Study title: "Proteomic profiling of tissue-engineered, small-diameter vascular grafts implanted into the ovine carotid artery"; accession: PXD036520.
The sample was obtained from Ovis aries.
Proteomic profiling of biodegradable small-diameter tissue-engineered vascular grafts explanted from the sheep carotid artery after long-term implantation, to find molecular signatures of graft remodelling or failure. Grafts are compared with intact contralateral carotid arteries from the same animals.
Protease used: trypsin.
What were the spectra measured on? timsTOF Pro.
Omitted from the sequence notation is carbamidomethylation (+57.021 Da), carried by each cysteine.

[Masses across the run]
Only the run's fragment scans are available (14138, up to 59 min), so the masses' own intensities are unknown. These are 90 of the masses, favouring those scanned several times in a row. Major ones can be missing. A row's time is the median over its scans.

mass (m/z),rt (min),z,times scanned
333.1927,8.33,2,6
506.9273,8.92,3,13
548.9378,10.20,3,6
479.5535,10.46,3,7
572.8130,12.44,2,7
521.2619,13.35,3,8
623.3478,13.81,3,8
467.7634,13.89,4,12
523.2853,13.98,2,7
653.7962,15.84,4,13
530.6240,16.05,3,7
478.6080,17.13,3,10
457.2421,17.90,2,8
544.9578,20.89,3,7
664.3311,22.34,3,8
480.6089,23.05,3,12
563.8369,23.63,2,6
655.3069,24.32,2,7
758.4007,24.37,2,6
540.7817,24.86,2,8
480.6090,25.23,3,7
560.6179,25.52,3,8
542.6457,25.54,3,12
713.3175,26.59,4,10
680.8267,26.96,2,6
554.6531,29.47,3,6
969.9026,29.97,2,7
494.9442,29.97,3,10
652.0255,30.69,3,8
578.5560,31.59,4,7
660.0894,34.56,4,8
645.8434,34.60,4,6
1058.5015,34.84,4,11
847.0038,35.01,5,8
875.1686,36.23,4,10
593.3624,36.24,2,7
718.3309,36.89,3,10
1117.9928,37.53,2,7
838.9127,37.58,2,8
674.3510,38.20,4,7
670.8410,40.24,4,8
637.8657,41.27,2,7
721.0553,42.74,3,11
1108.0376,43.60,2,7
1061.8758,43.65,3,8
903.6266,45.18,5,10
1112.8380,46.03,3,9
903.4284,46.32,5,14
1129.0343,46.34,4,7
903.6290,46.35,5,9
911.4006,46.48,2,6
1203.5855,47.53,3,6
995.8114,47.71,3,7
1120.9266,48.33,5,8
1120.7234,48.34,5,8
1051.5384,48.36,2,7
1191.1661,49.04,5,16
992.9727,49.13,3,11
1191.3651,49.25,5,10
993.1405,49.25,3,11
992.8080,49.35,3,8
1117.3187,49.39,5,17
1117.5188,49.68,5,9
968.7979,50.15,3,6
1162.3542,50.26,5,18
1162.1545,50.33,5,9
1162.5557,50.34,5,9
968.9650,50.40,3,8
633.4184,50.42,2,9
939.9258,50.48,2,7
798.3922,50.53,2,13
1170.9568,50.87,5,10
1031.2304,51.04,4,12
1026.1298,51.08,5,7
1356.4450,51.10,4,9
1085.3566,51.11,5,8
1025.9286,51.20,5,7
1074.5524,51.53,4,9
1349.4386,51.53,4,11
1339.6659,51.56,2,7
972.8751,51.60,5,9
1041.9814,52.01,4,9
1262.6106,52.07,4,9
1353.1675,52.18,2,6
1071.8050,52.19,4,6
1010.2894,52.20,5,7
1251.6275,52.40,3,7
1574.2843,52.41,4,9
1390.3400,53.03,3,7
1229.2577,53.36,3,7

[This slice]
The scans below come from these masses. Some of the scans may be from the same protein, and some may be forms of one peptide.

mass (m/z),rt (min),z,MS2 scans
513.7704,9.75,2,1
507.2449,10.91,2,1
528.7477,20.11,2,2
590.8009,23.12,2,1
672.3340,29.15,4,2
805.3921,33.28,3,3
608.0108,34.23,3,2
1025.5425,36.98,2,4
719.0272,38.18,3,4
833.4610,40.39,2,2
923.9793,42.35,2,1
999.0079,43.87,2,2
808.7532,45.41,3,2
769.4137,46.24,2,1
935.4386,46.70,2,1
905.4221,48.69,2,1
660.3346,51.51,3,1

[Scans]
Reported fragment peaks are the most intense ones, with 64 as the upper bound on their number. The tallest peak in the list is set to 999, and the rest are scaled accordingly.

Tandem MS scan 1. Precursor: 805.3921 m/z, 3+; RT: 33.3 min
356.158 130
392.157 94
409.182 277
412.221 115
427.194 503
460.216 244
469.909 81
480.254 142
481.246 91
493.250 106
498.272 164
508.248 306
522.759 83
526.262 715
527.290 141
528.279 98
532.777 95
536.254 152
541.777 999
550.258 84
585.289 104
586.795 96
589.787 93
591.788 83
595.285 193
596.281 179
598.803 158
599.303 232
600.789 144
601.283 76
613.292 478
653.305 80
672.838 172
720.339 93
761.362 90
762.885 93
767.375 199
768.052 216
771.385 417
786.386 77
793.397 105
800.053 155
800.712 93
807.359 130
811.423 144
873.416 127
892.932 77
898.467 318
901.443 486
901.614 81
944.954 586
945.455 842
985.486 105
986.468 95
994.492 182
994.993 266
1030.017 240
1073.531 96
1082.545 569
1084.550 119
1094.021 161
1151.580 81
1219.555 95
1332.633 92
Top hit: GGPGSAVSPYPTFNPSSDVEALHK
Match probability: 90%
From: Annexin A1 (ANXA1, A0AC11BLS4)
Fragment ions:
356.158 130 b5
392.157 94 unknown
409.182 277 b6-18
412.221 115 int. PGSAV
427.194 503 b6
460.216 244 int. PTFN
469.909 81 unknown
480.254 142 unknown
481.246 91 unknown
493.250 106 y9^2
498.272 164 a7
508.248 306 b7-18
522.759 83 unknown
526.262 715 b7
527.290 141 unknown
528.279 98 unknown
532.777 95 y10-18^2
536.254 152 unknown
541.777 999 y10^2
550.258 84 unknown
585.289 104 unknown
586.795 96 unknown
589.787 93 y11-18^2
591.788 83 unknown
595.285 193 b8-18
596.281 179 unknown
598.803 158 y11^2
599.303 232 y11^2 iso1
600.789 144 unknown
601.283 76 unknown
613.292 478 b8
653.305 80 unknown
672.838 172 unknown
720.339 93 int. PYPTFN
761.362 90 unknown
762.885 93 y14-17^2
767.375 199 y22^3
768.052 216 unknown
771.385 417 y14^2
786.386 77 y23^3
793.397 105 unknown
800.053 155 unknown
800.712 93 unknown
807.359 130 unknown
811.423 144 y7
873.416 127 b10
892.932 77 y16-17^2
898.467 318 y8
901.443 486 y16^2
901.614 81 unknown
944.954 586 y17^2
945.455 842 y17^2 iso1
985.486 105 y9
986.468 95 unknown
994.492 182 y18^2
994.993 266 y18^2 iso1
1030.017 240 y19^2
1073.531 96 y20^2
1082.545 569 y10
1084.550 119 unknown
1094.021 161 unknown
1151.580 81 unknown
1219.555 95 unknown
1332.633 92 b14

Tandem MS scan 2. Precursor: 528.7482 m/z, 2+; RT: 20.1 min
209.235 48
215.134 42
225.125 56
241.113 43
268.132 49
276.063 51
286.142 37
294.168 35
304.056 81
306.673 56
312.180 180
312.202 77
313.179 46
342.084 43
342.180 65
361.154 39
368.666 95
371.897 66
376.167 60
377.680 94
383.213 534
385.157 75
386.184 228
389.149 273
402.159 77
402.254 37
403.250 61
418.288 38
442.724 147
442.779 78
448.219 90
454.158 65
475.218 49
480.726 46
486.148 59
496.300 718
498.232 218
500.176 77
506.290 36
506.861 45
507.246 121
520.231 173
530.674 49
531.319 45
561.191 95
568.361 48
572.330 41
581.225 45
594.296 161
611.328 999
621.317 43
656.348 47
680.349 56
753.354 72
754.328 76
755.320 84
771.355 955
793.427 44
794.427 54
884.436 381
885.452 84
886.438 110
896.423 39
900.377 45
Top hit: [+43.0058]-ELCDIAHR
Match probability: 85%
Other possibilities: something unlisted, 15%
From: Fructose-bisphosphate aldolase (JEQ12_012484, A0A835ZJZ2)
Fragment ions:
209.235 48 unknown
215.134 42 unknown
225.125 56 unknown
241.113 43 unknown
268.132 49 b2-18
276.063 51 int. CD
286.142 37 b2
294.168 35 y2-18
304.056 81 unknown
306.673 56 unknown
312.180 180 y2
312.202 77 unknown
313.179 46 unknown
342.084 43 unknown
342.180 65 unknown
361.154 39 unknown
368.666 95 unknown
371.897 66 unknown
376.167 60 unknown
377.680 94 unknown
383.213 534 y3
385.157 75 unknown
386.184 228 y6^2
389.149 273 int. LCD
402.159 77 unknown
402.254 37 unknown
403.250 61 unknown
418.288 38 unknown
442.724 147 y7^2
442.779 78 unknown
448.219 90 unknown
454.158 65 unknown
475.218 49 unknown
480.726 46 unknown
486.148 59 unknown
496.300 718 y4
498.232 218 unknown
500.176 77 unknown
506.290 36 unknown
506.861 45 unknown
507.246 121 unknown
520.231 173 precursor-17^2
530.674 49 unknown
531.319 45 unknown
561.191 95 b4
568.361 48 unknown
572.330 41 unknown
581.225 45 unknown
594.296 161 y5-17
611.328 999 y5
621.317 43 unknown
656.348 47 unknown
680.349 56 unknown
753.354 72 y6-18
754.328 76 y6-17
755.320 84 unknown
771.355 955 y6
793.427 44 unknown
794.427 54 unknown
884.436 381 y7
885.452 84 unknown
886.438 110 unknown
896.423 39 unknown
900.377 45 unknown

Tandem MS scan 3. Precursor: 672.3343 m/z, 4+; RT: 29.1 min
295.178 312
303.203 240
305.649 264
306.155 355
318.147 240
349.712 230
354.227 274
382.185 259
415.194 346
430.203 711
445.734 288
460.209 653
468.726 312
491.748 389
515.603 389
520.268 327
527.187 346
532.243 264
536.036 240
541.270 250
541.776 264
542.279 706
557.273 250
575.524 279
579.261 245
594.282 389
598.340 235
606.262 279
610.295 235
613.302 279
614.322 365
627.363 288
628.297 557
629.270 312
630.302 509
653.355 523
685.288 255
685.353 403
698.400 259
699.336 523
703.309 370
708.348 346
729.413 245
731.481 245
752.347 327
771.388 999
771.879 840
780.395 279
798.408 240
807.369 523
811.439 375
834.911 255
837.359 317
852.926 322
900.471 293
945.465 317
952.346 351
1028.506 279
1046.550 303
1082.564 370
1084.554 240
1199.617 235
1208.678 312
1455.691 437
Relative to scan 1, the neutral mass is about 272.15 Da heavier. Recurring here: scan 1's y7, y10, y10^2 and y14^2. Moved by the same mass: that scan's b5 to 628.297 (b8 here), b6 to 699.336 (b9 here), b7 to 798.408 (b10 here).
Top hit: GSKGGPGSAVSPYPTFNPSSDVEALHK
Match probability: 90%
From: Annexin A1 (ANXA1, A0AC11BLS4)
Fragment ions:
295.178 312 unknown
303.203 240 unknown
305.649 264 b8-18^2
306.155 355 unknown
318.147 240 unknown
349.712 230 unknown
354.227 274 unknown
382.185 259 unknown
415.194 346 unknown
430.203 711 unknown
445.734 288 unknown
460.209 653 unknown
468.726 312 unknown
491.748 389 b12^2
515.603 389 unknown
520.268 327 unknown
527.187 346 unknown
532.243 264 unknown
536.036 240 unknown
541.270 250 b7
541.776 264 y10^2
542.279 706 unknown
557.273 250 int. PTFNP
575.524 279 unknown
579.261 245 unknown
594.282 389 unknown
598.340 235 unknown
606.262 279 unknown
610.295 235 b8-18
613.302 279 b14-17^2
614.322 365 unknown
627.363 288 unknown
628.297 557 b8
629.270 312 unknown
630.302 509 y17^3
653.355 523 unknown
685.288 255 unknown
685.353 403 unknown
698.400 259 unknown
699.336 523 b9
703.309 370 unknown
708.348 346 unknown
729.413 245 unknown
731.481 245 unknown
752.347 327 unknown
771.388 999 y14^2
771.879 840 unknown
780.395 279 b10-18
798.408 240 b10
807.369 523 unknown
811.439 375 y7
834.911 255 unknown
837.359 317 unknown
852.926 322 y15^2
900.471 293 unknown
945.465 317 unknown
952.346 351 unknown
1028.506 279 unknown
1046.550 303 unknown
1082.564 370 y10
1084.554 240 unknown
1199.617 235 unknown
1208.678 312 unknown
1455.691 437 unknown

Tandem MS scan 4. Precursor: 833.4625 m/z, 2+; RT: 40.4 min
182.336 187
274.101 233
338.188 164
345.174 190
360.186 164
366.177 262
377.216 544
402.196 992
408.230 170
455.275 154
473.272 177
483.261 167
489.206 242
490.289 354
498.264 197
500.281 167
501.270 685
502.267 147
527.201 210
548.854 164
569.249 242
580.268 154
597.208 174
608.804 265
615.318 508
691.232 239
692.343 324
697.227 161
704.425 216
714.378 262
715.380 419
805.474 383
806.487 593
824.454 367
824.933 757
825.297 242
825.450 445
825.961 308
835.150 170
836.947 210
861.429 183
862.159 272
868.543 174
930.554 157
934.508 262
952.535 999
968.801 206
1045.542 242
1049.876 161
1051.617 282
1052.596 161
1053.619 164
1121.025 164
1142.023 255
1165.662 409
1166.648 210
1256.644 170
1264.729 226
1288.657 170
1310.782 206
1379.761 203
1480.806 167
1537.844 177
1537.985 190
Top hit: KGTDVNVFTTILTTR
Match probability: 99%
From: Annexin A1 (ANXA1, A0AC11BLS4)
Fragment ions:
182.336 187 unknown
274.101 233 unknown
338.188 164 unknown
345.174 190 unknown
360.186 164 y3-17
366.177 262 unknown
377.216 544 y3
402.196 992 b4
408.230 170 unknown
455.275 154 unknown
473.272 177 y4-17
483.261 167 b5-18
489.206 242 unknown
490.289 354 y4
498.264 197 unknown
500.281 167 unknown
501.270 685 b5
502.267 147 unknown
527.201 210 unknown
548.854 164 unknown
569.249 242 unknown
580.268 154 unknown
597.208 174 unknown
608.804 265 unknown
615.318 508 b6
691.232 239 unknown
692.343 324 unknown
697.227 161 unknown
704.425 216 y6
714.378 262 b7
715.380 419 unknown
805.474 383 y7
806.487 593 unknown
824.454 367 precursor-18^2
824.933 757 precursor-17^2
825.297 242 unknown
825.450 445 unknown
825.961 308 unknown
835.150 170 unknown
836.947 210 unknown
861.429 183 unknown
862.159 272 unknown
868.543 174 unknown
930.554 157 unknown
934.508 262 unknown
952.535 999 y8
968.801 206 unknown
1045.542 242 b10-18
1049.876 161 unknown
1051.617 282 y9
1052.596 161 unknown
1053.619 164 unknown
1121.025 164 unknown
1142.023 255 unknown
1165.662 409 y10
1166.648 210 unknown
1256.644 170 unknown
1264.729 226 y11
1288.657 170 unknown
1310.782 206 unknown
1379.761 203 y12
1480.806 167 y13
1537.844 177 y14
1537.985 190 unknown

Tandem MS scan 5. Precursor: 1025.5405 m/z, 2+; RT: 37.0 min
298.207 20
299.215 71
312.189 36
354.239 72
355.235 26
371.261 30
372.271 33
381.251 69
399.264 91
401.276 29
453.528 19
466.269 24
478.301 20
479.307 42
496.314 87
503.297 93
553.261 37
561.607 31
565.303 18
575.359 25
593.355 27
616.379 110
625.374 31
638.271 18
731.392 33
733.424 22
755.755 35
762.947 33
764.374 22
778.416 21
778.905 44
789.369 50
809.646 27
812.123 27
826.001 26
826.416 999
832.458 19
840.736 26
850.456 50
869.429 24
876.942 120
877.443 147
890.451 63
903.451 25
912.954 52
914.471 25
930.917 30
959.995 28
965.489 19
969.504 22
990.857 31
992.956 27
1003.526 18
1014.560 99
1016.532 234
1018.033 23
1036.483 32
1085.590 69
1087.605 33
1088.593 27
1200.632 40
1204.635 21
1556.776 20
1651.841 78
Top hit: ILATPPQEDAPSVDITNIR
Match probability: 99%
From: Transketolase (JEQ12_008381, A0A6P3EPF2)
Fragment ions:
298.207 20 b3
299.215 71 unknown
312.189 36 unknown
354.239 72 unknown
355.235 26 unknown
371.261 30 unknown
372.271 33 unknown
381.251 69 b4-18
399.264 91 b4
401.276 29 unknown
453.528 19 unknown
466.269 24 unknown
478.301 20 b5-18
479.307 42 unknown
496.314 87 b5
503.297 93 y4
553.261 37 unknown
561.607 31 unknown
565.303 18 unknown
575.359 25 b6-18
593.355 27 b6
616.379 110 y5
625.374 31 unknown
638.271 18 unknown
731.392 33 y6
733.424 22 unknown
755.755 35 unknown
762.947 33 unknown
764.374 22 unknown
778.416 21 unknown
778.905 44 unknown
789.369 50 unknown
809.646 27 unknown
812.123 27 unknown
826.001 26 unknown
826.416 999 y15^2
832.458 19 b8-18
840.736 26 unknown
850.456 50 b8
869.429 24 unknown
876.942 120 y16^2
877.443 147 y16^2 iso1
890.451 63 unknown
903.451 25 y17-18^2
912.954 52 unknown
914.471 25 unknown
930.917 30 unknown
959.995 28 y18-18^2
965.489 19 b9
969.504 22 unknown
990.857 31 unknown
992.956 27 unknown
1003.526 18 unknown
1014.560 99 y9
1016.532 234 precursor-18^2
1018.033 23 unknown
1036.483 32 unknown
1085.590 69 y10
1087.605 33 unknown
1088.593 27 unknown
1200.632 40 y11
1204.635 21 unknown
1556.776 20 unknown
1651.841 78 y15

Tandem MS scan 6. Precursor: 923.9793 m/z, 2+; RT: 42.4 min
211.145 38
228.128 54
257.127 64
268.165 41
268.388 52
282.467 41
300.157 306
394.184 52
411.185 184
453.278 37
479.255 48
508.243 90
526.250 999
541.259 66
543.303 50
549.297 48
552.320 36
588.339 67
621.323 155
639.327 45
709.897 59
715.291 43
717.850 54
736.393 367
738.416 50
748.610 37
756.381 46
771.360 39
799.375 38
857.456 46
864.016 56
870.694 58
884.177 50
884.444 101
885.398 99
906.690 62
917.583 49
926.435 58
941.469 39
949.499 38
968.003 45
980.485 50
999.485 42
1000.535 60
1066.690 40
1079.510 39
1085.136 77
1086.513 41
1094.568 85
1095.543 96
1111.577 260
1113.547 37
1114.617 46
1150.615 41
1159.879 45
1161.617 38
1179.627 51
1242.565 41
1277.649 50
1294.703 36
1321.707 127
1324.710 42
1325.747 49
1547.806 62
Top hit: LLTQDQGQGGIPLPEPSP
Match probability: 90%
From: Platelet activating factor acetylhydrolase 1b catalytic subunit 3 (PAFAH1B3, A0AC11CZS4)
Fragment ions:
211.145 38 int. IP
228.128 54 unknown
257.127 64 unknown
268.165 41 int. GIP
268.388 52 unknown
282.467 41 unknown
300.157 306 y3
394.184 52 unknown
411.185 184 y4-18
453.278 37 unknown
479.255 48 unknown
508.243 90 y5-18
526.250 999 y5
541.259 66 unknown
543.303 50 unknown
549.297 48 unknown
552.320 36 unknown
588.339 67 unknown
621.323 155 y6-18
639.327 45 y6
709.897 59 unknown
715.291 43 unknown
717.850 54 unknown
736.393 367 y7
738.416 50 unknown
748.610 37 unknown
756.381 46 b7
771.360 39 unknown
799.375 38 unknown
857.456 46 unknown
864.016 56 unknown
870.694 58 unknown
884.177 50 unknown
884.444 101 b8
885.398 99 unknown
906.690 62 unknown
917.583 49 unknown
926.435 58 unknown
941.469 39 b9
949.499 38 unknown
968.003 45 unknown
980.485 50 b10-18
999.485 42 unknown
1000.535 60 unknown
1066.690 40 unknown
1079.510 39 unknown
1085.136 77 unknown
1086.513 41 unknown
1094.568 85 b11-17
1095.543 96 unknown
1111.577 260 b11
1113.547 37 unknown
1114.617 46 unknown
1150.615 41 unknown
1159.879 45 unknown
1161.617 38 unknown
1179.627 51 unknown
1242.565 41 unknown
1277.649 50 unknown
1294.703 36 unknown
1321.707 127 b13
1324.710 42 unknown
1325.747 49 unknown
1547.806 62 b15

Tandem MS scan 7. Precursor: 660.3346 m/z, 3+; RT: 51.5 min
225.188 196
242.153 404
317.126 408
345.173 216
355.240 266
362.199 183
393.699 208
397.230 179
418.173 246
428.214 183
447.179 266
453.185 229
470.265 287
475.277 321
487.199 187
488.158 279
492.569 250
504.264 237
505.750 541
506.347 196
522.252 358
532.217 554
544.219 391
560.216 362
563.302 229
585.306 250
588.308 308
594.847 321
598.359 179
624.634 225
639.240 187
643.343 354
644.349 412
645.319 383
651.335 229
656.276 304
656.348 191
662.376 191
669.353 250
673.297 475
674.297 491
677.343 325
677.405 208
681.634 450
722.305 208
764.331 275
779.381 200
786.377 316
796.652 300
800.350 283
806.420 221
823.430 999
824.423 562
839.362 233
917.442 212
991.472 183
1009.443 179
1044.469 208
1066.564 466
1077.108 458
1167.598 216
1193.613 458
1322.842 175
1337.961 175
Top hit: NMADQIIQEIYGQIQSK
Match probability: 90%
From: Transketolase (JEQ12_008381, A0A6P3EPF2)
Fragment ions:
225.188 196 unknown
242.153 404 unknown
317.126 408 b3
345.173 216 y3-17
355.240 266 unknown
362.199 183 y3
393.699 208 unknown
397.230 179 unknown
418.173 246 unknown
428.214 183 int. ADQI
447.179 266 unknown
453.185 229 unknown
470.265 287 unknown
475.277 321 unknown
487.199 187 unknown
488.158 279 unknown
492.569 250 unknown
504.264 237 unknown
505.750 541 unknown
506.347 196 unknown
522.252 358 unknown
532.217 554 a5
544.219 391 unknown
560.216 362 b5
563.302 229 unknown
585.306 250 unknown
588.308 308 y10-18^2
594.847 321 unknown
598.359 179 unknown
624.634 225 unknown
639.240 187 unknown
643.343 354 y6-17
644.349 412 unknown
645.319 383 unknown
651.335 229 unknown
656.276 304 b6-17
656.348 191 unknown
662.376 191 unknown
669.353 250 unknown
673.297 475 b6
674.297 491 unknown
677.343 325 unknown
677.405 208 unknown
681.634 450 unknown
722.305 208 unknown
764.331 275 unknown
779.381 200 unknown
786.377 316 b7
796.652 300 unknown
800.350 283 unknown
806.420 221 unknown
823.430 999 y7
824.423 562 unknown
839.362 233 unknown
917.442 212 unknown
991.472 183 unknown
1009.443 179 unknown
1044.469 208 unknown
1066.564 466 unknown
1077.108 458 unknown
1167.598 216 unknown
1193.613 458 y10
1322.842 175 unknown
1337.961 175 unknown

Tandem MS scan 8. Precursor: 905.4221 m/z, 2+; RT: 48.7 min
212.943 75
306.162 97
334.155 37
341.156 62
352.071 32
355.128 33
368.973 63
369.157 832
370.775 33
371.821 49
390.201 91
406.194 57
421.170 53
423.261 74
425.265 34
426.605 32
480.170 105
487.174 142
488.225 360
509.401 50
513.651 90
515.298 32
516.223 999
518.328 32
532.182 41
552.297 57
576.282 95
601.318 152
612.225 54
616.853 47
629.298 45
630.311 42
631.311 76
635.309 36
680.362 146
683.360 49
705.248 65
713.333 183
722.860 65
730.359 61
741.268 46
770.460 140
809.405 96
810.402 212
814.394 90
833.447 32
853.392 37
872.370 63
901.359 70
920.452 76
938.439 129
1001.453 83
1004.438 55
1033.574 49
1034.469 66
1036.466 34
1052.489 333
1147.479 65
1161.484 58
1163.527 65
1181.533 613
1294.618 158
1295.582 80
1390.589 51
Top hit: [-17.0265]-QAWFIENEEQEYIK
Match probability: 99%
From: Annexin A1 (ANXA1, A0AC11BLS4)
Fragment ions:
212.943 75 unknown
306.162 97 int. WF-28
334.155 37 int. WF
341.156 62 a3
352.071 32 unknown
355.128 33 unknown
368.973 63 unknown
369.157 832 b3
370.775 33 unknown
371.821 49 unknown
390.201 91 int. FIE
406.194 57 unknown
421.170 53 int. QEY
423.261 74 y3
425.265 34 unknown
426.605 32 unknown
480.170 105 unknown
487.174 142 unknown
488.225 360 unknown
509.401 50 unknown
513.651 90 unknown
515.298 32 unknown
516.223 999 b4
518.328 32 unknown
532.182 41 unknown
552.297 57 y4
576.282 95 int. WFIE
601.318 152 unknown
612.225 54 unknown
616.853 47 unknown
629.298 45 unknown
630.311 42 unknown
631.311 76 unknown
635.309 36 unknown
680.362 146 y5
683.360 49 unknown
705.248 65 unknown
713.333 183 unknown
722.860 65 unknown
730.359 61 unknown
741.268 46 unknown
770.460 140 unknown
809.405 96 y6
810.402 212 unknown
814.394 90 y12^2
833.447 32 unknown
853.392 37 unknown
872.370 63 unknown
901.359 70 unknown
920.452 76 unknown
938.439 129 y7
1001.453 83 unknown
1004.438 55 unknown
1033.574 49 unknown
1034.469 66 y8-18
1036.466 34 unknown
1052.489 333 y8
1147.479 65 unknown
1161.484 58 unknown
1163.527 65 y9-18
1181.533 613 y9
1294.618 158 y10
1295.582 80 unknown
1390.589 51 unknown

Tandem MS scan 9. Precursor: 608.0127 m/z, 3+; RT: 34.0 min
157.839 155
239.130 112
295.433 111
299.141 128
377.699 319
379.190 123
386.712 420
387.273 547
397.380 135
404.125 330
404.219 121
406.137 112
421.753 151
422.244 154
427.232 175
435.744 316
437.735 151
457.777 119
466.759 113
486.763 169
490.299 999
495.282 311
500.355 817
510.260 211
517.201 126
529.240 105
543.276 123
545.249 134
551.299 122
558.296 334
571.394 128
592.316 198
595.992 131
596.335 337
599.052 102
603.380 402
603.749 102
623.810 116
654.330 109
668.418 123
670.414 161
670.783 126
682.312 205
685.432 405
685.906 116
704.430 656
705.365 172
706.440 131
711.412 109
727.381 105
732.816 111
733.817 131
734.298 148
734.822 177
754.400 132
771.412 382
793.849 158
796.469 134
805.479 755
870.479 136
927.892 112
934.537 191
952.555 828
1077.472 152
Against scan 4, this peptide measures about 156.11 Da heavier. Recurring here: that scan's y4, y6, y7 and y8. Shifted by that mass: that scan's b4 to 558.296 (b5 here), b6 to 771.412 (b7 here), b7 to 870.479 (b8 here).
Top hit: RKGTDVNVFTTILTTR
Match probability: 90%
From: Annexin A1 (ANXA1, A0AC11BLS4)
Fragment ions:
157.839 155 unknown
239.130 112 unknown
295.433 111 unknown
299.141 128 unknown
377.699 319 b7-17^2
379.190 123 unknown
386.712 420 unknown
387.273 547 unknown
397.380 135 unknown
404.125 330 unknown
404.219 121 unknown
406.137 112 unknown
421.753 151 unknown
422.244 154 unknown
427.232 175 b8-17^2
435.744 316 b8^2
437.735 151 unknown
457.777 119 unknown
466.759 113 unknown
486.763 169 unknown
490.299 999 y4
495.282 311 unknown
500.355 817 unknown
510.260 211 unknown
517.201 126 unknown
529.240 105 unknown
543.276 123 unknown
545.249 134 unknown
551.299 122 unknown
558.296 334 b5
571.394 128 unknown
592.316 198 unknown
595.992 131 unknown
596.335 337 unknown
599.052 102 unknown
603.380 402 y5
603.749 102 unknown
623.810 116 unknown
654.330 109 unknown
668.418 123 unknown
670.414 161 unknown
670.783 126 unknown
682.312 205 unknown
685.432 405 unknown
685.906 116 unknown
704.430 656 y6
705.365 172 unknown
706.440 131 unknown
711.412 109 unknown
727.381 105 unknown
732.816 111 unknown
733.817 131 unknown
734.298 148 unknown
734.822 177 unknown
754.400 132 unknown
771.412 382 b7
793.849 158 unknown
796.469 134 unknown
805.479 755 y7
870.479 136 b8
927.892 112 unknown
934.537 191 y8-18
952.555 828 y8
1077.472 152 unknown
Apparently also in the isolation window: NCELFEKHGEYGFQNALIVR, charge 4, m/z 606.80; its peaks: 387.273 y3; 404.125 b3; 500.355 y4; 571.394 y5; 685.432 y6

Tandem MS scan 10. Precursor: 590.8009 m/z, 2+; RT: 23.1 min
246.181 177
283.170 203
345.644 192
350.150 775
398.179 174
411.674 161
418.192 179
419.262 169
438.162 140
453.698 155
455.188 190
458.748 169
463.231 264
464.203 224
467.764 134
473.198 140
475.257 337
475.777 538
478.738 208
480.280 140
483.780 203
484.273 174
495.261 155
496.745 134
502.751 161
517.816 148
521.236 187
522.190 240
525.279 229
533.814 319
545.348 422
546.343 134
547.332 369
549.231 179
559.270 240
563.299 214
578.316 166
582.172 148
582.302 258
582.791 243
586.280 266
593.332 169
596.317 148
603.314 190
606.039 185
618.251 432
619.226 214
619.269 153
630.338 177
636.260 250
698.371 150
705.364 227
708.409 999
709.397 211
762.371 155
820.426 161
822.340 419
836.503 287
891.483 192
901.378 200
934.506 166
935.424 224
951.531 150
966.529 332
Top hit: no reliable match

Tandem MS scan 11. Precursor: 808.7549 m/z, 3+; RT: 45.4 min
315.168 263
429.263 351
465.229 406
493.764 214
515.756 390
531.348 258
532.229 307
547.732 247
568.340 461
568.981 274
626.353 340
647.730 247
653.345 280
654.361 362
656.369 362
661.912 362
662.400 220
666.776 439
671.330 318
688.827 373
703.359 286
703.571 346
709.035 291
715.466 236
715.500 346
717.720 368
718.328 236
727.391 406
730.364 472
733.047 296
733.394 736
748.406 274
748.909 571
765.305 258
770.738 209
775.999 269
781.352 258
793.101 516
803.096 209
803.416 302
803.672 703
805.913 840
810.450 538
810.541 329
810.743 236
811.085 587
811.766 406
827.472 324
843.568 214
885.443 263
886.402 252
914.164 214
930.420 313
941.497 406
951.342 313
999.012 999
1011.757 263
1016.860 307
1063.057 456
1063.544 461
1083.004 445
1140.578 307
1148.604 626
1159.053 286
Top hit: DLAKDIASDTSGDYEKALLSLAK
Match probability: 99%
From: Annexin A1 (ANXA1, A0AC11BLS4)
Fragment ions:
315.168 263 int. AKD
429.263 351 unknown
465.229 406 b9^2
493.764 214 unknown
515.756 390 b10^2
531.348 258 y5
532.229 307 unknown
547.732 247 unknown
568.340 461 y10^2
568.981 274 unknown
626.353 340 unknown
647.730 247 unknown
653.345 280 unknown
654.361 362 y12^2
656.369 362 b6
661.912 362 unknown
662.400 220 unknown
666.776 439 unknown
671.330 318 unknown
688.827 373 unknown
703.359 286 unknown
703.571 346 unknown
709.035 291 y20^3
715.466 236 y7
715.500 346 unknown
717.720 368 unknown
718.328 236 b14-17^2
727.391 406 b7
730.364 472 unknown
733.047 296 unknown
733.394 736 unknown
748.406 274 y14^2
748.909 571 unknown
765.305 258 unknown
770.738 209 unknown
775.999 269 unknown
781.352 258 unknown
793.101 516 unknown
803.096 209 unknown
803.416 302 unknown
803.672 703 unknown
805.913 840 y15^2
810.450 538 unknown
810.541 329 unknown
810.743 236 unknown
811.085 587 unknown
811.766 406 unknown
827.472 324 unknown
843.568 214 y8
885.443 263 unknown
886.402 252 unknown
914.164 214 unknown
930.420 313 unknown
941.497 406 y18^2
951.342 313 unknown
999.012 999 y19^2
1011.757 263 unknown
1016.860 307 unknown
1063.057 456 y20^2
1063.544 461 unknown
1083.004 445 unknown
1140.578 307 unknown
1148.604 626 unknown
1159.053 286 unknown

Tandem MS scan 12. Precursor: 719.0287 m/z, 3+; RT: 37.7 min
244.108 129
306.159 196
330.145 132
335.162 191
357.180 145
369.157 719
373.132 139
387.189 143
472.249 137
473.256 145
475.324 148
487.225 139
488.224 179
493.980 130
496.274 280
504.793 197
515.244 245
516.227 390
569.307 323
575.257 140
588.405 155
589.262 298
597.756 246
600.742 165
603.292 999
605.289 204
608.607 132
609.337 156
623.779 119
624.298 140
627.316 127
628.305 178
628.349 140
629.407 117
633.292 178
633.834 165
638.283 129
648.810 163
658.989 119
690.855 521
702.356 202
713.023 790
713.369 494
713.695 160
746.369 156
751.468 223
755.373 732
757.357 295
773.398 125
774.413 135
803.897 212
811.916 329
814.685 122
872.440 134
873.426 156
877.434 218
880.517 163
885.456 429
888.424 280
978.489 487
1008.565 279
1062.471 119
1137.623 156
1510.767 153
Top hit: QAWFIENEEQEYIKTVK
Match probability: 99%
From: Annexin A1 (ANXA1, A0AC11BLS4)
Fragment ions:
244.108 129 unknown
306.159 196 unknown
330.145 132 unknown
335.162 191 unknown
357.180 145 unknown
369.157 719 b3-17
373.132 139 int. ENE
387.189 143 unknown
472.249 137 unknown
473.256 145 unknown
475.324 148 y4
487.225 139 unknown
488.224 179 unknown
493.980 130 unknown
496.274 280 y8-17^2
504.793 197 y8^2
515.244 245 b4-18
516.227 390 b4-17
569.307 323 y9^2
575.257 140 unknown
588.405 155 y5
589.262 298 unknown
597.756 246 unknown
600.742 165 unknown
603.292 999 unknown
605.289 204 unknown
608.607 132 unknown
609.337 156 unknown
623.779 119 unknown
624.298 140 unknown
627.316 127 unknown
628.305 178 unknown
628.349 140 unknown
629.407 117 unknown
633.292 178 unknown
633.834 165 y10^2
638.283 129 unknown
648.810 163 unknown
658.989 119 unknown
690.855 521 y11^2
702.356 202 unknown
713.023 790 precursor-18^3
713.369 494 unknown
713.695 160 unknown
746.369 156 y12-18^2
751.468 223 y6
755.373 732 y12^2
757.357 295 b6-18
773.398 125 unknown
774.413 135 unknown
803.897 212 unknown
811.916 329 y13^2
814.685 122 unknown
872.440 134 unknown
873.426 156 unknown
877.434 218 unknown
880.517 163 y7
885.456 429 y14^2
888.424 280 unknown
978.489 487 y15^2
1008.565 279 y8
1062.471 119 unknown
1137.623 156 y9
1510.767 153 unknown
Apparently also in the isolation window: FFEHFGDLSNADAVMNNPK, charge 3, m/z 718.33; its peaks: 472.249 y4; 603.292 y5; 702.356 y6; 773.398 y7; 888.424 y8

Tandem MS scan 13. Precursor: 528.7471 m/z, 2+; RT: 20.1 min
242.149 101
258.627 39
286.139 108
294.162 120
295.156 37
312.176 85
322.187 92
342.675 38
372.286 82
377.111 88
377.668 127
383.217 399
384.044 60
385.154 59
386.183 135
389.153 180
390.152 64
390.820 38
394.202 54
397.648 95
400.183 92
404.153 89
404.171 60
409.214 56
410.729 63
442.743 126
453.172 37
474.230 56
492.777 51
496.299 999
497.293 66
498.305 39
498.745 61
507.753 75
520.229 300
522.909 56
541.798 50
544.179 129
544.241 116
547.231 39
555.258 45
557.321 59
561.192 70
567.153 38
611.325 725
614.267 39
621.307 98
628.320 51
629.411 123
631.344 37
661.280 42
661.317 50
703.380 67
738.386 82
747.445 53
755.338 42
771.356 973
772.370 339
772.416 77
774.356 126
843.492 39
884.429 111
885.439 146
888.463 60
The same precursor as scan 2 and at about the same time. Shared peaks include scan 2's b4, y2, y3, y4, y5, y6, y6^2 and y7.
Top hit: [+43.0058]-ELCDIAHR
Match probability: 85%
Other possibilities: something unlisted, 15%
From: Fructose-bisphosphate aldolase (JEQ12_012484, A0A835ZJZ2)
Fragment ions:
242.149 101 unknown
258.627 39 unknown
286.139 108 b2
294.162 120 unknown
295.156 37 y2-17
312.176 85 y2
322.187 92 int. IAH
342.675 38 unknown
372.286 82 unknown
377.111 88 unknown
377.668 127 y6-17^2
383.217 399 y3
384.044 60 unknown
385.154 59 unknown
386.183 135 y6^2
389.153 180 unknown
390.152 64 unknown
390.820 38 unknown
394.202 54 unknown
397.648 95 unknown
400.183 92 unknown
404.153 89 unknown
404.171 60 unknown
409.214 56 unknown
410.729 63 unknown
442.743 126 unknown
453.172 37 unknown
474.230 56 unknown
492.777 51 unknown
496.299 999 y4
497.293 66 unknown
498.305 39 unknown
498.745 61 unknown
507.753 75 unknown
520.229 300 precursor-17^2
522.909 56 unknown
541.798 50 unknown
544.179 129 unknown
544.241 116 unknown
547.231 39 unknown
555.258 45 unknown
557.321 59 unknown
561.192 70 b4
567.153 38 unknown
611.325 725 y5
614.267 39 unknown
621.307 98 unknown
628.320 51 unknown
629.411 123 unknown
631.344 37 unknown
661.280 42 unknown
661.317 50 unknown
703.380 67 unknown
738.386 82 unknown
747.445 53 unknown
755.338 42 unknown
771.356 973 y6
772.370 339 unknown
772.416 77 unknown
774.356 126 unknown
843.492 39 unknown
884.429 111 y7
885.439 146 unknown
888.463 60 unknown

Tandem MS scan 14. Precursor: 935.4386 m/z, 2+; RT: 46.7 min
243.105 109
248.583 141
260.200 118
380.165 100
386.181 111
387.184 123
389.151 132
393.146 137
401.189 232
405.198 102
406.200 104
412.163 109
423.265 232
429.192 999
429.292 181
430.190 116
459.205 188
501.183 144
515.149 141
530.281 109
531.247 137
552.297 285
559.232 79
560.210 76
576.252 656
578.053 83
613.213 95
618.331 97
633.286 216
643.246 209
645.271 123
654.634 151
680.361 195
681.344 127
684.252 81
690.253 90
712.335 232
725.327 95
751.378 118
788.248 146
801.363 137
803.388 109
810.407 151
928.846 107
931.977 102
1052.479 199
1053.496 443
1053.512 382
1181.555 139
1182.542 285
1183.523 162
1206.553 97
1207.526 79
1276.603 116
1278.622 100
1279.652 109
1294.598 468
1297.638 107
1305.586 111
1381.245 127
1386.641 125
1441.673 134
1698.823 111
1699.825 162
Compared with scan 8, the neutral mass is about 60.03 Da heavier. The peaks in common include that scan's y3, y4, y5, y8, y9 and y10. Shifted by that mass: that scan's b3 to 429.192, b4 to 576.252.
Top hit: [+43.0058]-QAWFIENEEQEYIK
Match probability: 90%
From: Annexin A1 (ANXA1, A0AC11BLS4)
Fragment ions:
243.105 109 b2
248.583 141 unknown
260.200 118 y2
380.165 100 unknown
386.181 111 unknown
387.184 123 unknown
389.151 132 unknown
393.146 137 unknown
401.189 232 a3
405.198 102 unknown
406.200 104 unknown
412.163 109 b3-17
423.265 232 y3
429.192 999 b3
429.292 181 unknown
430.190 116 unknown
459.205 188 unknown
501.183 144 unknown
515.149 141 unknown
530.281 109 unknown
531.247 137 unknown
552.297 285 y4
559.232 79 b4-17
560.210 76 unknown
576.252 656 b4
578.053 83 unknown
613.213 95 unknown
618.331 97 unknown
633.286 216 unknown
643.246 209 unknown
645.271 123 unknown
654.634 151 unknown
680.361 195 y5
681.344 127 unknown
684.252 81 unknown
690.253 90 unknown
712.335 232 y11-18^2
725.327 95 unknown
751.378 118 unknown
788.248 146 unknown
801.363 137 b6-17
803.388 109 unknown
810.407 151 unknown
928.846 107 unknown
931.977 102 unknown
1052.479 199 y8
1053.496 443 unknown
1053.512 382 unknown
1181.555 139 y9
1182.542 285 unknown
1183.523 162 unknown
1206.553 97 unknown
1207.526 79 unknown
1276.603 116 y10-18
1278.622 100 unknown
1279.652 109 unknown
1294.598 468 y10
1297.638 107 unknown
1305.586 111 unknown
1381.245 127 unknown
1386.641 125 unknown
1441.673 134 y11
1698.823 111 y13
1699.825 162 y13 iso1

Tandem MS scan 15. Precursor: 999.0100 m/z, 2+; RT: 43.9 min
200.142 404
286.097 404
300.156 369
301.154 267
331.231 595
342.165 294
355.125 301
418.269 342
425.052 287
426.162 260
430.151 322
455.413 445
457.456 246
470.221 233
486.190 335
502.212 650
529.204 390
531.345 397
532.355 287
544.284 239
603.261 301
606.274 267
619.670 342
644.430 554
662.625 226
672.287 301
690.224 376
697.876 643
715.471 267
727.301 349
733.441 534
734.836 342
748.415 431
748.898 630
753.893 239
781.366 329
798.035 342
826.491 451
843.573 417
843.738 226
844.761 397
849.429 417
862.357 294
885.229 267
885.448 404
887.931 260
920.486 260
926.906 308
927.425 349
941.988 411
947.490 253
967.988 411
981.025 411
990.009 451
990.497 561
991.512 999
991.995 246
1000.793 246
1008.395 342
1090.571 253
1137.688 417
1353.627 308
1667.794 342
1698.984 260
Relative to scan 11, the neutral mass is about 427.24 Da lighter. The peaks in common include that scan's y5, y7, y8 and y14^2. Moved by the same mass, divided by the ion's charge: that scan's b7 to 300.156 (b3 here), y20^2 to 849.429 (y16^2 here).
Top hit: DIASDTSGDYEKALLSLAK
Match probability: 99%
From: Annexin A1 (ANXA1, A0AC11BLS4)
Fragment ions:
200.142 404 unknown
286.097 404 unknown
300.156 369 b3
301.154 267 unknown
331.231 595 y3
342.165 294 unknown
355.125 301 unknown
418.269 342 y4
425.052 287 unknown
426.162 260 unknown
430.151 322 unknown
455.413 445 unknown
457.456 246 unknown
470.221 233 unknown
486.190 335 unknown
502.212 650 b5
529.204 390 unknown
531.345 397 y5
532.355 287 unknown
544.284 239 unknown
603.261 301 b6
606.274 267 unknown
619.670 342 unknown
644.430 554 y6
662.625 226 unknown
672.287 301 b7-18
690.224 376 unknown
697.876 643 y13^2
715.471 267 y7
727.301 349 unknown
733.441 534 unknown
734.836 342 unknown
748.415 431 y14^2
748.898 630 unknown
753.893 239 unknown
781.366 329 b15-18^2
798.035 342 unknown
826.491 451 unknown
843.573 417 y8
843.738 226 unknown
844.761 397 unknown
849.429 417 y16^2
862.357 294 b9
885.229 267 unknown
885.448 404 unknown
887.931 260 unknown
920.486 260 unknown
926.906 308 unknown
927.425 349 unknown
941.988 411 unknown
947.490 253 unknown
967.988 411 unknown
981.025 411 unknown
990.009 451 precursor-18^2
990.497 561 precursor-17^2
991.512 999 unknown
991.995 246 unknown
1000.793 246 unknown
1008.395 342 unknown
1090.571 253 unknown
1137.688 417 unknown
1353.627 308 unknown
1667.794 342 unknown
1698.984 260 unknown

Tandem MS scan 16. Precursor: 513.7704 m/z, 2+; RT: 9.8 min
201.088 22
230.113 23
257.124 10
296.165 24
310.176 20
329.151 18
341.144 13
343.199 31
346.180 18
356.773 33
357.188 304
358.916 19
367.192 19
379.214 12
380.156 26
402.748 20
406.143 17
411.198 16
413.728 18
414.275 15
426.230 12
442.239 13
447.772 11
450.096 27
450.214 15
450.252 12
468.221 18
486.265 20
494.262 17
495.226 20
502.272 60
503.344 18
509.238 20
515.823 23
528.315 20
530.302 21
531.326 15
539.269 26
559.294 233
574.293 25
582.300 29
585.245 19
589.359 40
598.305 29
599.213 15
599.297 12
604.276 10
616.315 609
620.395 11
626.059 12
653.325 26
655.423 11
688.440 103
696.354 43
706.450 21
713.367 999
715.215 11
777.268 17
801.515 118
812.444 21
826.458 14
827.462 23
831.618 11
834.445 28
Top hit: EALPGGGQAAR
Match probability: 99%
From: Putative protein-lysine deacylase ABHD14B (JEQ12_008416, A0A6P3EC93)
Fragment ions:
201.088 22 b2
230.113 23 unknown
257.124 10 int. GQA
296.165 24 unknown
310.176 20 unknown
329.151 18 unknown
341.144 13 unknown
343.199 31 unknown
346.180 18 unknown
356.773 33 unknown
357.188 304 y8^2
358.916 19 unknown
367.192 19 unknown
379.214 12 unknown
380.156 26 unknown
402.748 20 unknown
406.143 17 unknown
411.198 16 unknown
413.728 18 y9^2
414.275 15 unknown
426.230 12 unknown
442.239 13 unknown
447.772 11 unknown
450.096 27 unknown
450.214 15 unknown
450.252 12 unknown
468.221 18 int. PGGGQA
486.265 20 unknown
494.262 17 unknown
495.226 20 unknown
502.272 60 y5
503.344 18 unknown
509.238 20 unknown
515.823 23 unknown
528.315 20 unknown
530.302 21 unknown
531.326 15 unknown
539.269 26 unknown
559.294 233 y6
574.293 25 unknown
582.300 29 unknown
585.245 19 unknown
589.359 40 unknown
598.305 29 unknown
599.213 15 unknown
599.297 12 unknown
604.276 10 unknown
616.315 609 y7
620.395 11 unknown
626.059 12 unknown
653.325 26 unknown
655.423 11 unknown
688.440 103 unknown
696.354 43 unknown
706.450 21 unknown
713.367 999 y8
715.215 11 unknown
777.268 17 unknown
801.515 118 unknown
812.444 21 unknown
826.458 14 y9
827.462 23 unknown
831.618 11 unknown
834.445 28 unknown

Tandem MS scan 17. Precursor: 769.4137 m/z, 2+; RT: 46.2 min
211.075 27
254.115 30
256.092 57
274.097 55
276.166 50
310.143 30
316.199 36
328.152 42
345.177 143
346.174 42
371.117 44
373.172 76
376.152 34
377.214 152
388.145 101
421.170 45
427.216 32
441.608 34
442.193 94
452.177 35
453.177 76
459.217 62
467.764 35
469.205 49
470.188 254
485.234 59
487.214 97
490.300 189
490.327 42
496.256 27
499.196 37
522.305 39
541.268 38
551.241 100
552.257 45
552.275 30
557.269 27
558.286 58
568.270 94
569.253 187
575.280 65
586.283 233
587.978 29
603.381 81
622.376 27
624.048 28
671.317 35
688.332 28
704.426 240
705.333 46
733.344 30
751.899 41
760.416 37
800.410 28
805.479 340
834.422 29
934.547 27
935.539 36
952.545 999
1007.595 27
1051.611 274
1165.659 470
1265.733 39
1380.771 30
Relative to scan 4, this peptide measures about 128.10 Da lighter. The peaks in common include scan 4's y3, y4, y6, y7, y8, y9 and y10. Moved by the same mass: that scan's b5 to 373.172 (b4 here), b6 to 487.214 (b5 here), b7 to 586.283 (b6 here).
Top hit: GTDVNVFTTILTTR
Match probability: 99%
From: Annexin A1 (ANXA1, A0AC11BLS4)
Fragment ions:
211.075 27 unknown
254.115 30 unknown
256.092 57 b3-18
274.097 55 unknown
276.166 50 y2
310.143 30 unknown
316.199 36 unknown
328.152 42 unknown
345.177 143 a4
346.174 42 unknown
371.117 44 unknown
373.172 76 b4
376.152 34 unknown
377.214 152 y3
388.145 101 unknown
421.170 45 unknown
427.216 32 unknown
441.608 34 unknown
442.193 94 unknown
452.177 35 unknown
453.177 76 unknown
459.217 62 a5
467.764 35 y8-18^2
469.205 49 b5-18
470.188 254 b5-17
485.234 59 unknown
487.214 97 b5
490.300 189 y4
490.327 42 unknown
496.256 27 unknown
499.196 37 unknown
522.305 39 unknown
541.268 38 unknown
551.241 100 unknown
552.257 45 unknown
552.275 30 unknown
557.269 27 unknown
558.286 58 a6
568.270 94 b6-18
569.253 187 b6-17
575.280 65 unknown
586.283 233 b6
587.978 29 unknown
603.381 81 y5
622.376 27 unknown
624.048 28 unknown
671.317 35 unknown
688.332 28 unknown
704.426 240 y6
705.333 46 unknown
733.344 30 b7
751.899 41 unknown
760.416 37 precursor-18^2
800.410 28 unknown
805.479 340 y7
834.422 29 unknown
934.547 27 y8-18
935.539 36 unknown
952.545 999 y8
1007.595 27 unknown
1051.611 274 y9
1165.659 470 y10
1265.733 39 unknown
1380.771 30 unknown

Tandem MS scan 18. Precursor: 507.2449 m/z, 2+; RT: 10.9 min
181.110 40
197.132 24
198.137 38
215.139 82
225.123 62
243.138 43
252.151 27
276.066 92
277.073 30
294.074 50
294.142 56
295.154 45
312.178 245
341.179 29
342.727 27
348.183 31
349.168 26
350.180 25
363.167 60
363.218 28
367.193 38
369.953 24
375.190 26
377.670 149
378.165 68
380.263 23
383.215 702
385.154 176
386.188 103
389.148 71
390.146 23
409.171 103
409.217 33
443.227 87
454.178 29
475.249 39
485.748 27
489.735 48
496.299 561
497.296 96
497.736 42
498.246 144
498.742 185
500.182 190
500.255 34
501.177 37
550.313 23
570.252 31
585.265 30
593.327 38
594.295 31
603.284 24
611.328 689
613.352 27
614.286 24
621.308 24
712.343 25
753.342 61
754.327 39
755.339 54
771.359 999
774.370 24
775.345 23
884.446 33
Compared with scan 13, this peptide measures about 43.00 Da lighter. Shared peaks include scan 13's y2, y3, y4, y5, y6, y6^2 and y7. Moved by the same mass: that scan's b2 to 243.138.
Top hit: ELCDIAHR
Match probability: 99%
From: Fructose-bisphosphate aldolase (JEQ12_012484, A0A835ZJZ2)
Fragment ions:
181.110 40 unknown
197.132 24 unknown
198.137 38 unknown
215.139 82 a2
225.123 62 b2-18
243.138 43 b2
252.151 27 unknown
276.066 92 int. CD
277.073 30 unknown
294.074 50 unknown
294.142 56 unknown
295.154 45 y2-17
312.178 245 y2
341.179 29 unknown
342.727 27 unknown
348.183 31 unknown
349.168 26 unknown
350.180 25 unknown
363.167 60 unknown
363.218 28 unknown
367.193 38 unknown
369.953 24 unknown
375.190 26 unknown
377.670 149 y6-17^2
378.165 68 unknown
380.263 23 unknown
383.215 702 y3
385.154 176 b3-18
386.188 103 y6^2
389.148 71 int. LCD
390.146 23 unknown
409.171 103 unknown
409.217 33 unknown
443.227 87 unknown
454.178 29 unknown
475.249 39 unknown
485.748 27 unknown
489.735 48 unknown
496.299 561 y4
497.296 96 unknown
497.736 42 unknown
498.246 144 precursor-18^2
498.742 185 precursor-17^2
500.182 190 b4-18
500.255 34 unknown
501.177 37 unknown
550.313 23 unknown
570.252 31 unknown
585.265 30 unknown
593.327 38 y5-18
594.295 31 y5-17
603.284 24 unknown
611.328 689 y5
613.352 27 unknown
614.286 24 unknown
621.308 24 unknown
712.343 25 unknown
753.342 61 y6-18
754.327 39 y6-17
755.339 54 unknown
771.359 999 y6
774.370 24 unknown
775.345 23 unknown
884.446 33 y7

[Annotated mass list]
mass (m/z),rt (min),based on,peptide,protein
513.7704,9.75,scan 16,EALPGGGQAAR,Putative protein-lysine deacylase ABHD14B (A0A6P3EC93)
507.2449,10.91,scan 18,ELCDIAHR,Fructose-bisphosphate aldolase (A0A835ZJZ2)
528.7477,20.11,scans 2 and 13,[+43.0058]-ELCDIAHR,Fructose-bisphosphate aldolase (A0A835ZJZ2)
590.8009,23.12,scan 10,unknown,-
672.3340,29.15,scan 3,GSKGGPGSAVSPYPTFNPSSDVEALHK,ANXA1
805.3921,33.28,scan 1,GGPGSAVSPYPTFNPSSDVEALHK,ANXA1
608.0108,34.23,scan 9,RKGTDVNVFTTILTTR,ANXA1
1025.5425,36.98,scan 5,ILATPPQEDAPSVDITNIR,Transketolase (A0A6P3EPF2)
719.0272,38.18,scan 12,QAWFIENEEQEYIKTVK,ANXA1
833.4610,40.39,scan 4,KGTDVNVFTTILTTR,ANXA1
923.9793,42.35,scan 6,LLTQDQGQGGIPLPEPSP,PAFAH1B3
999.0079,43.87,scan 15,DIASDTSGDYEKALLSLAK,ANXA1
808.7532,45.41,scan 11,DLAKDIASDTSGDYEKALLSLAK,ANXA1
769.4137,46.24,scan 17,GTDVNVFTTILTTR,ANXA1
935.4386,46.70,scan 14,[+43.0058]-QAWFIENEEQEYIK,ANXA1
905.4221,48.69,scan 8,[-17.0265]-QAWFIENEEQEYIK,ANXA1
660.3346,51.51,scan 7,NMADQIIQEIYGQIQSK,Transketolase (A0A6P3EPF2)

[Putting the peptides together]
- Scans 1, 3, 4, 8, 9, 11, 12, 14, 15 and 17: 9 peptides of Annexin A1 (ANXA1, A0AC11BLS4). These scans cover residues 10-53, 163-185 and 213-228 of its 346 residues.
- Scans 5 and 7: 2 peptides of Transketolase (JEQ12_008381, A0A6P3EPF2). These scans cover residues 265-281 and 284-302 of its 623 residues.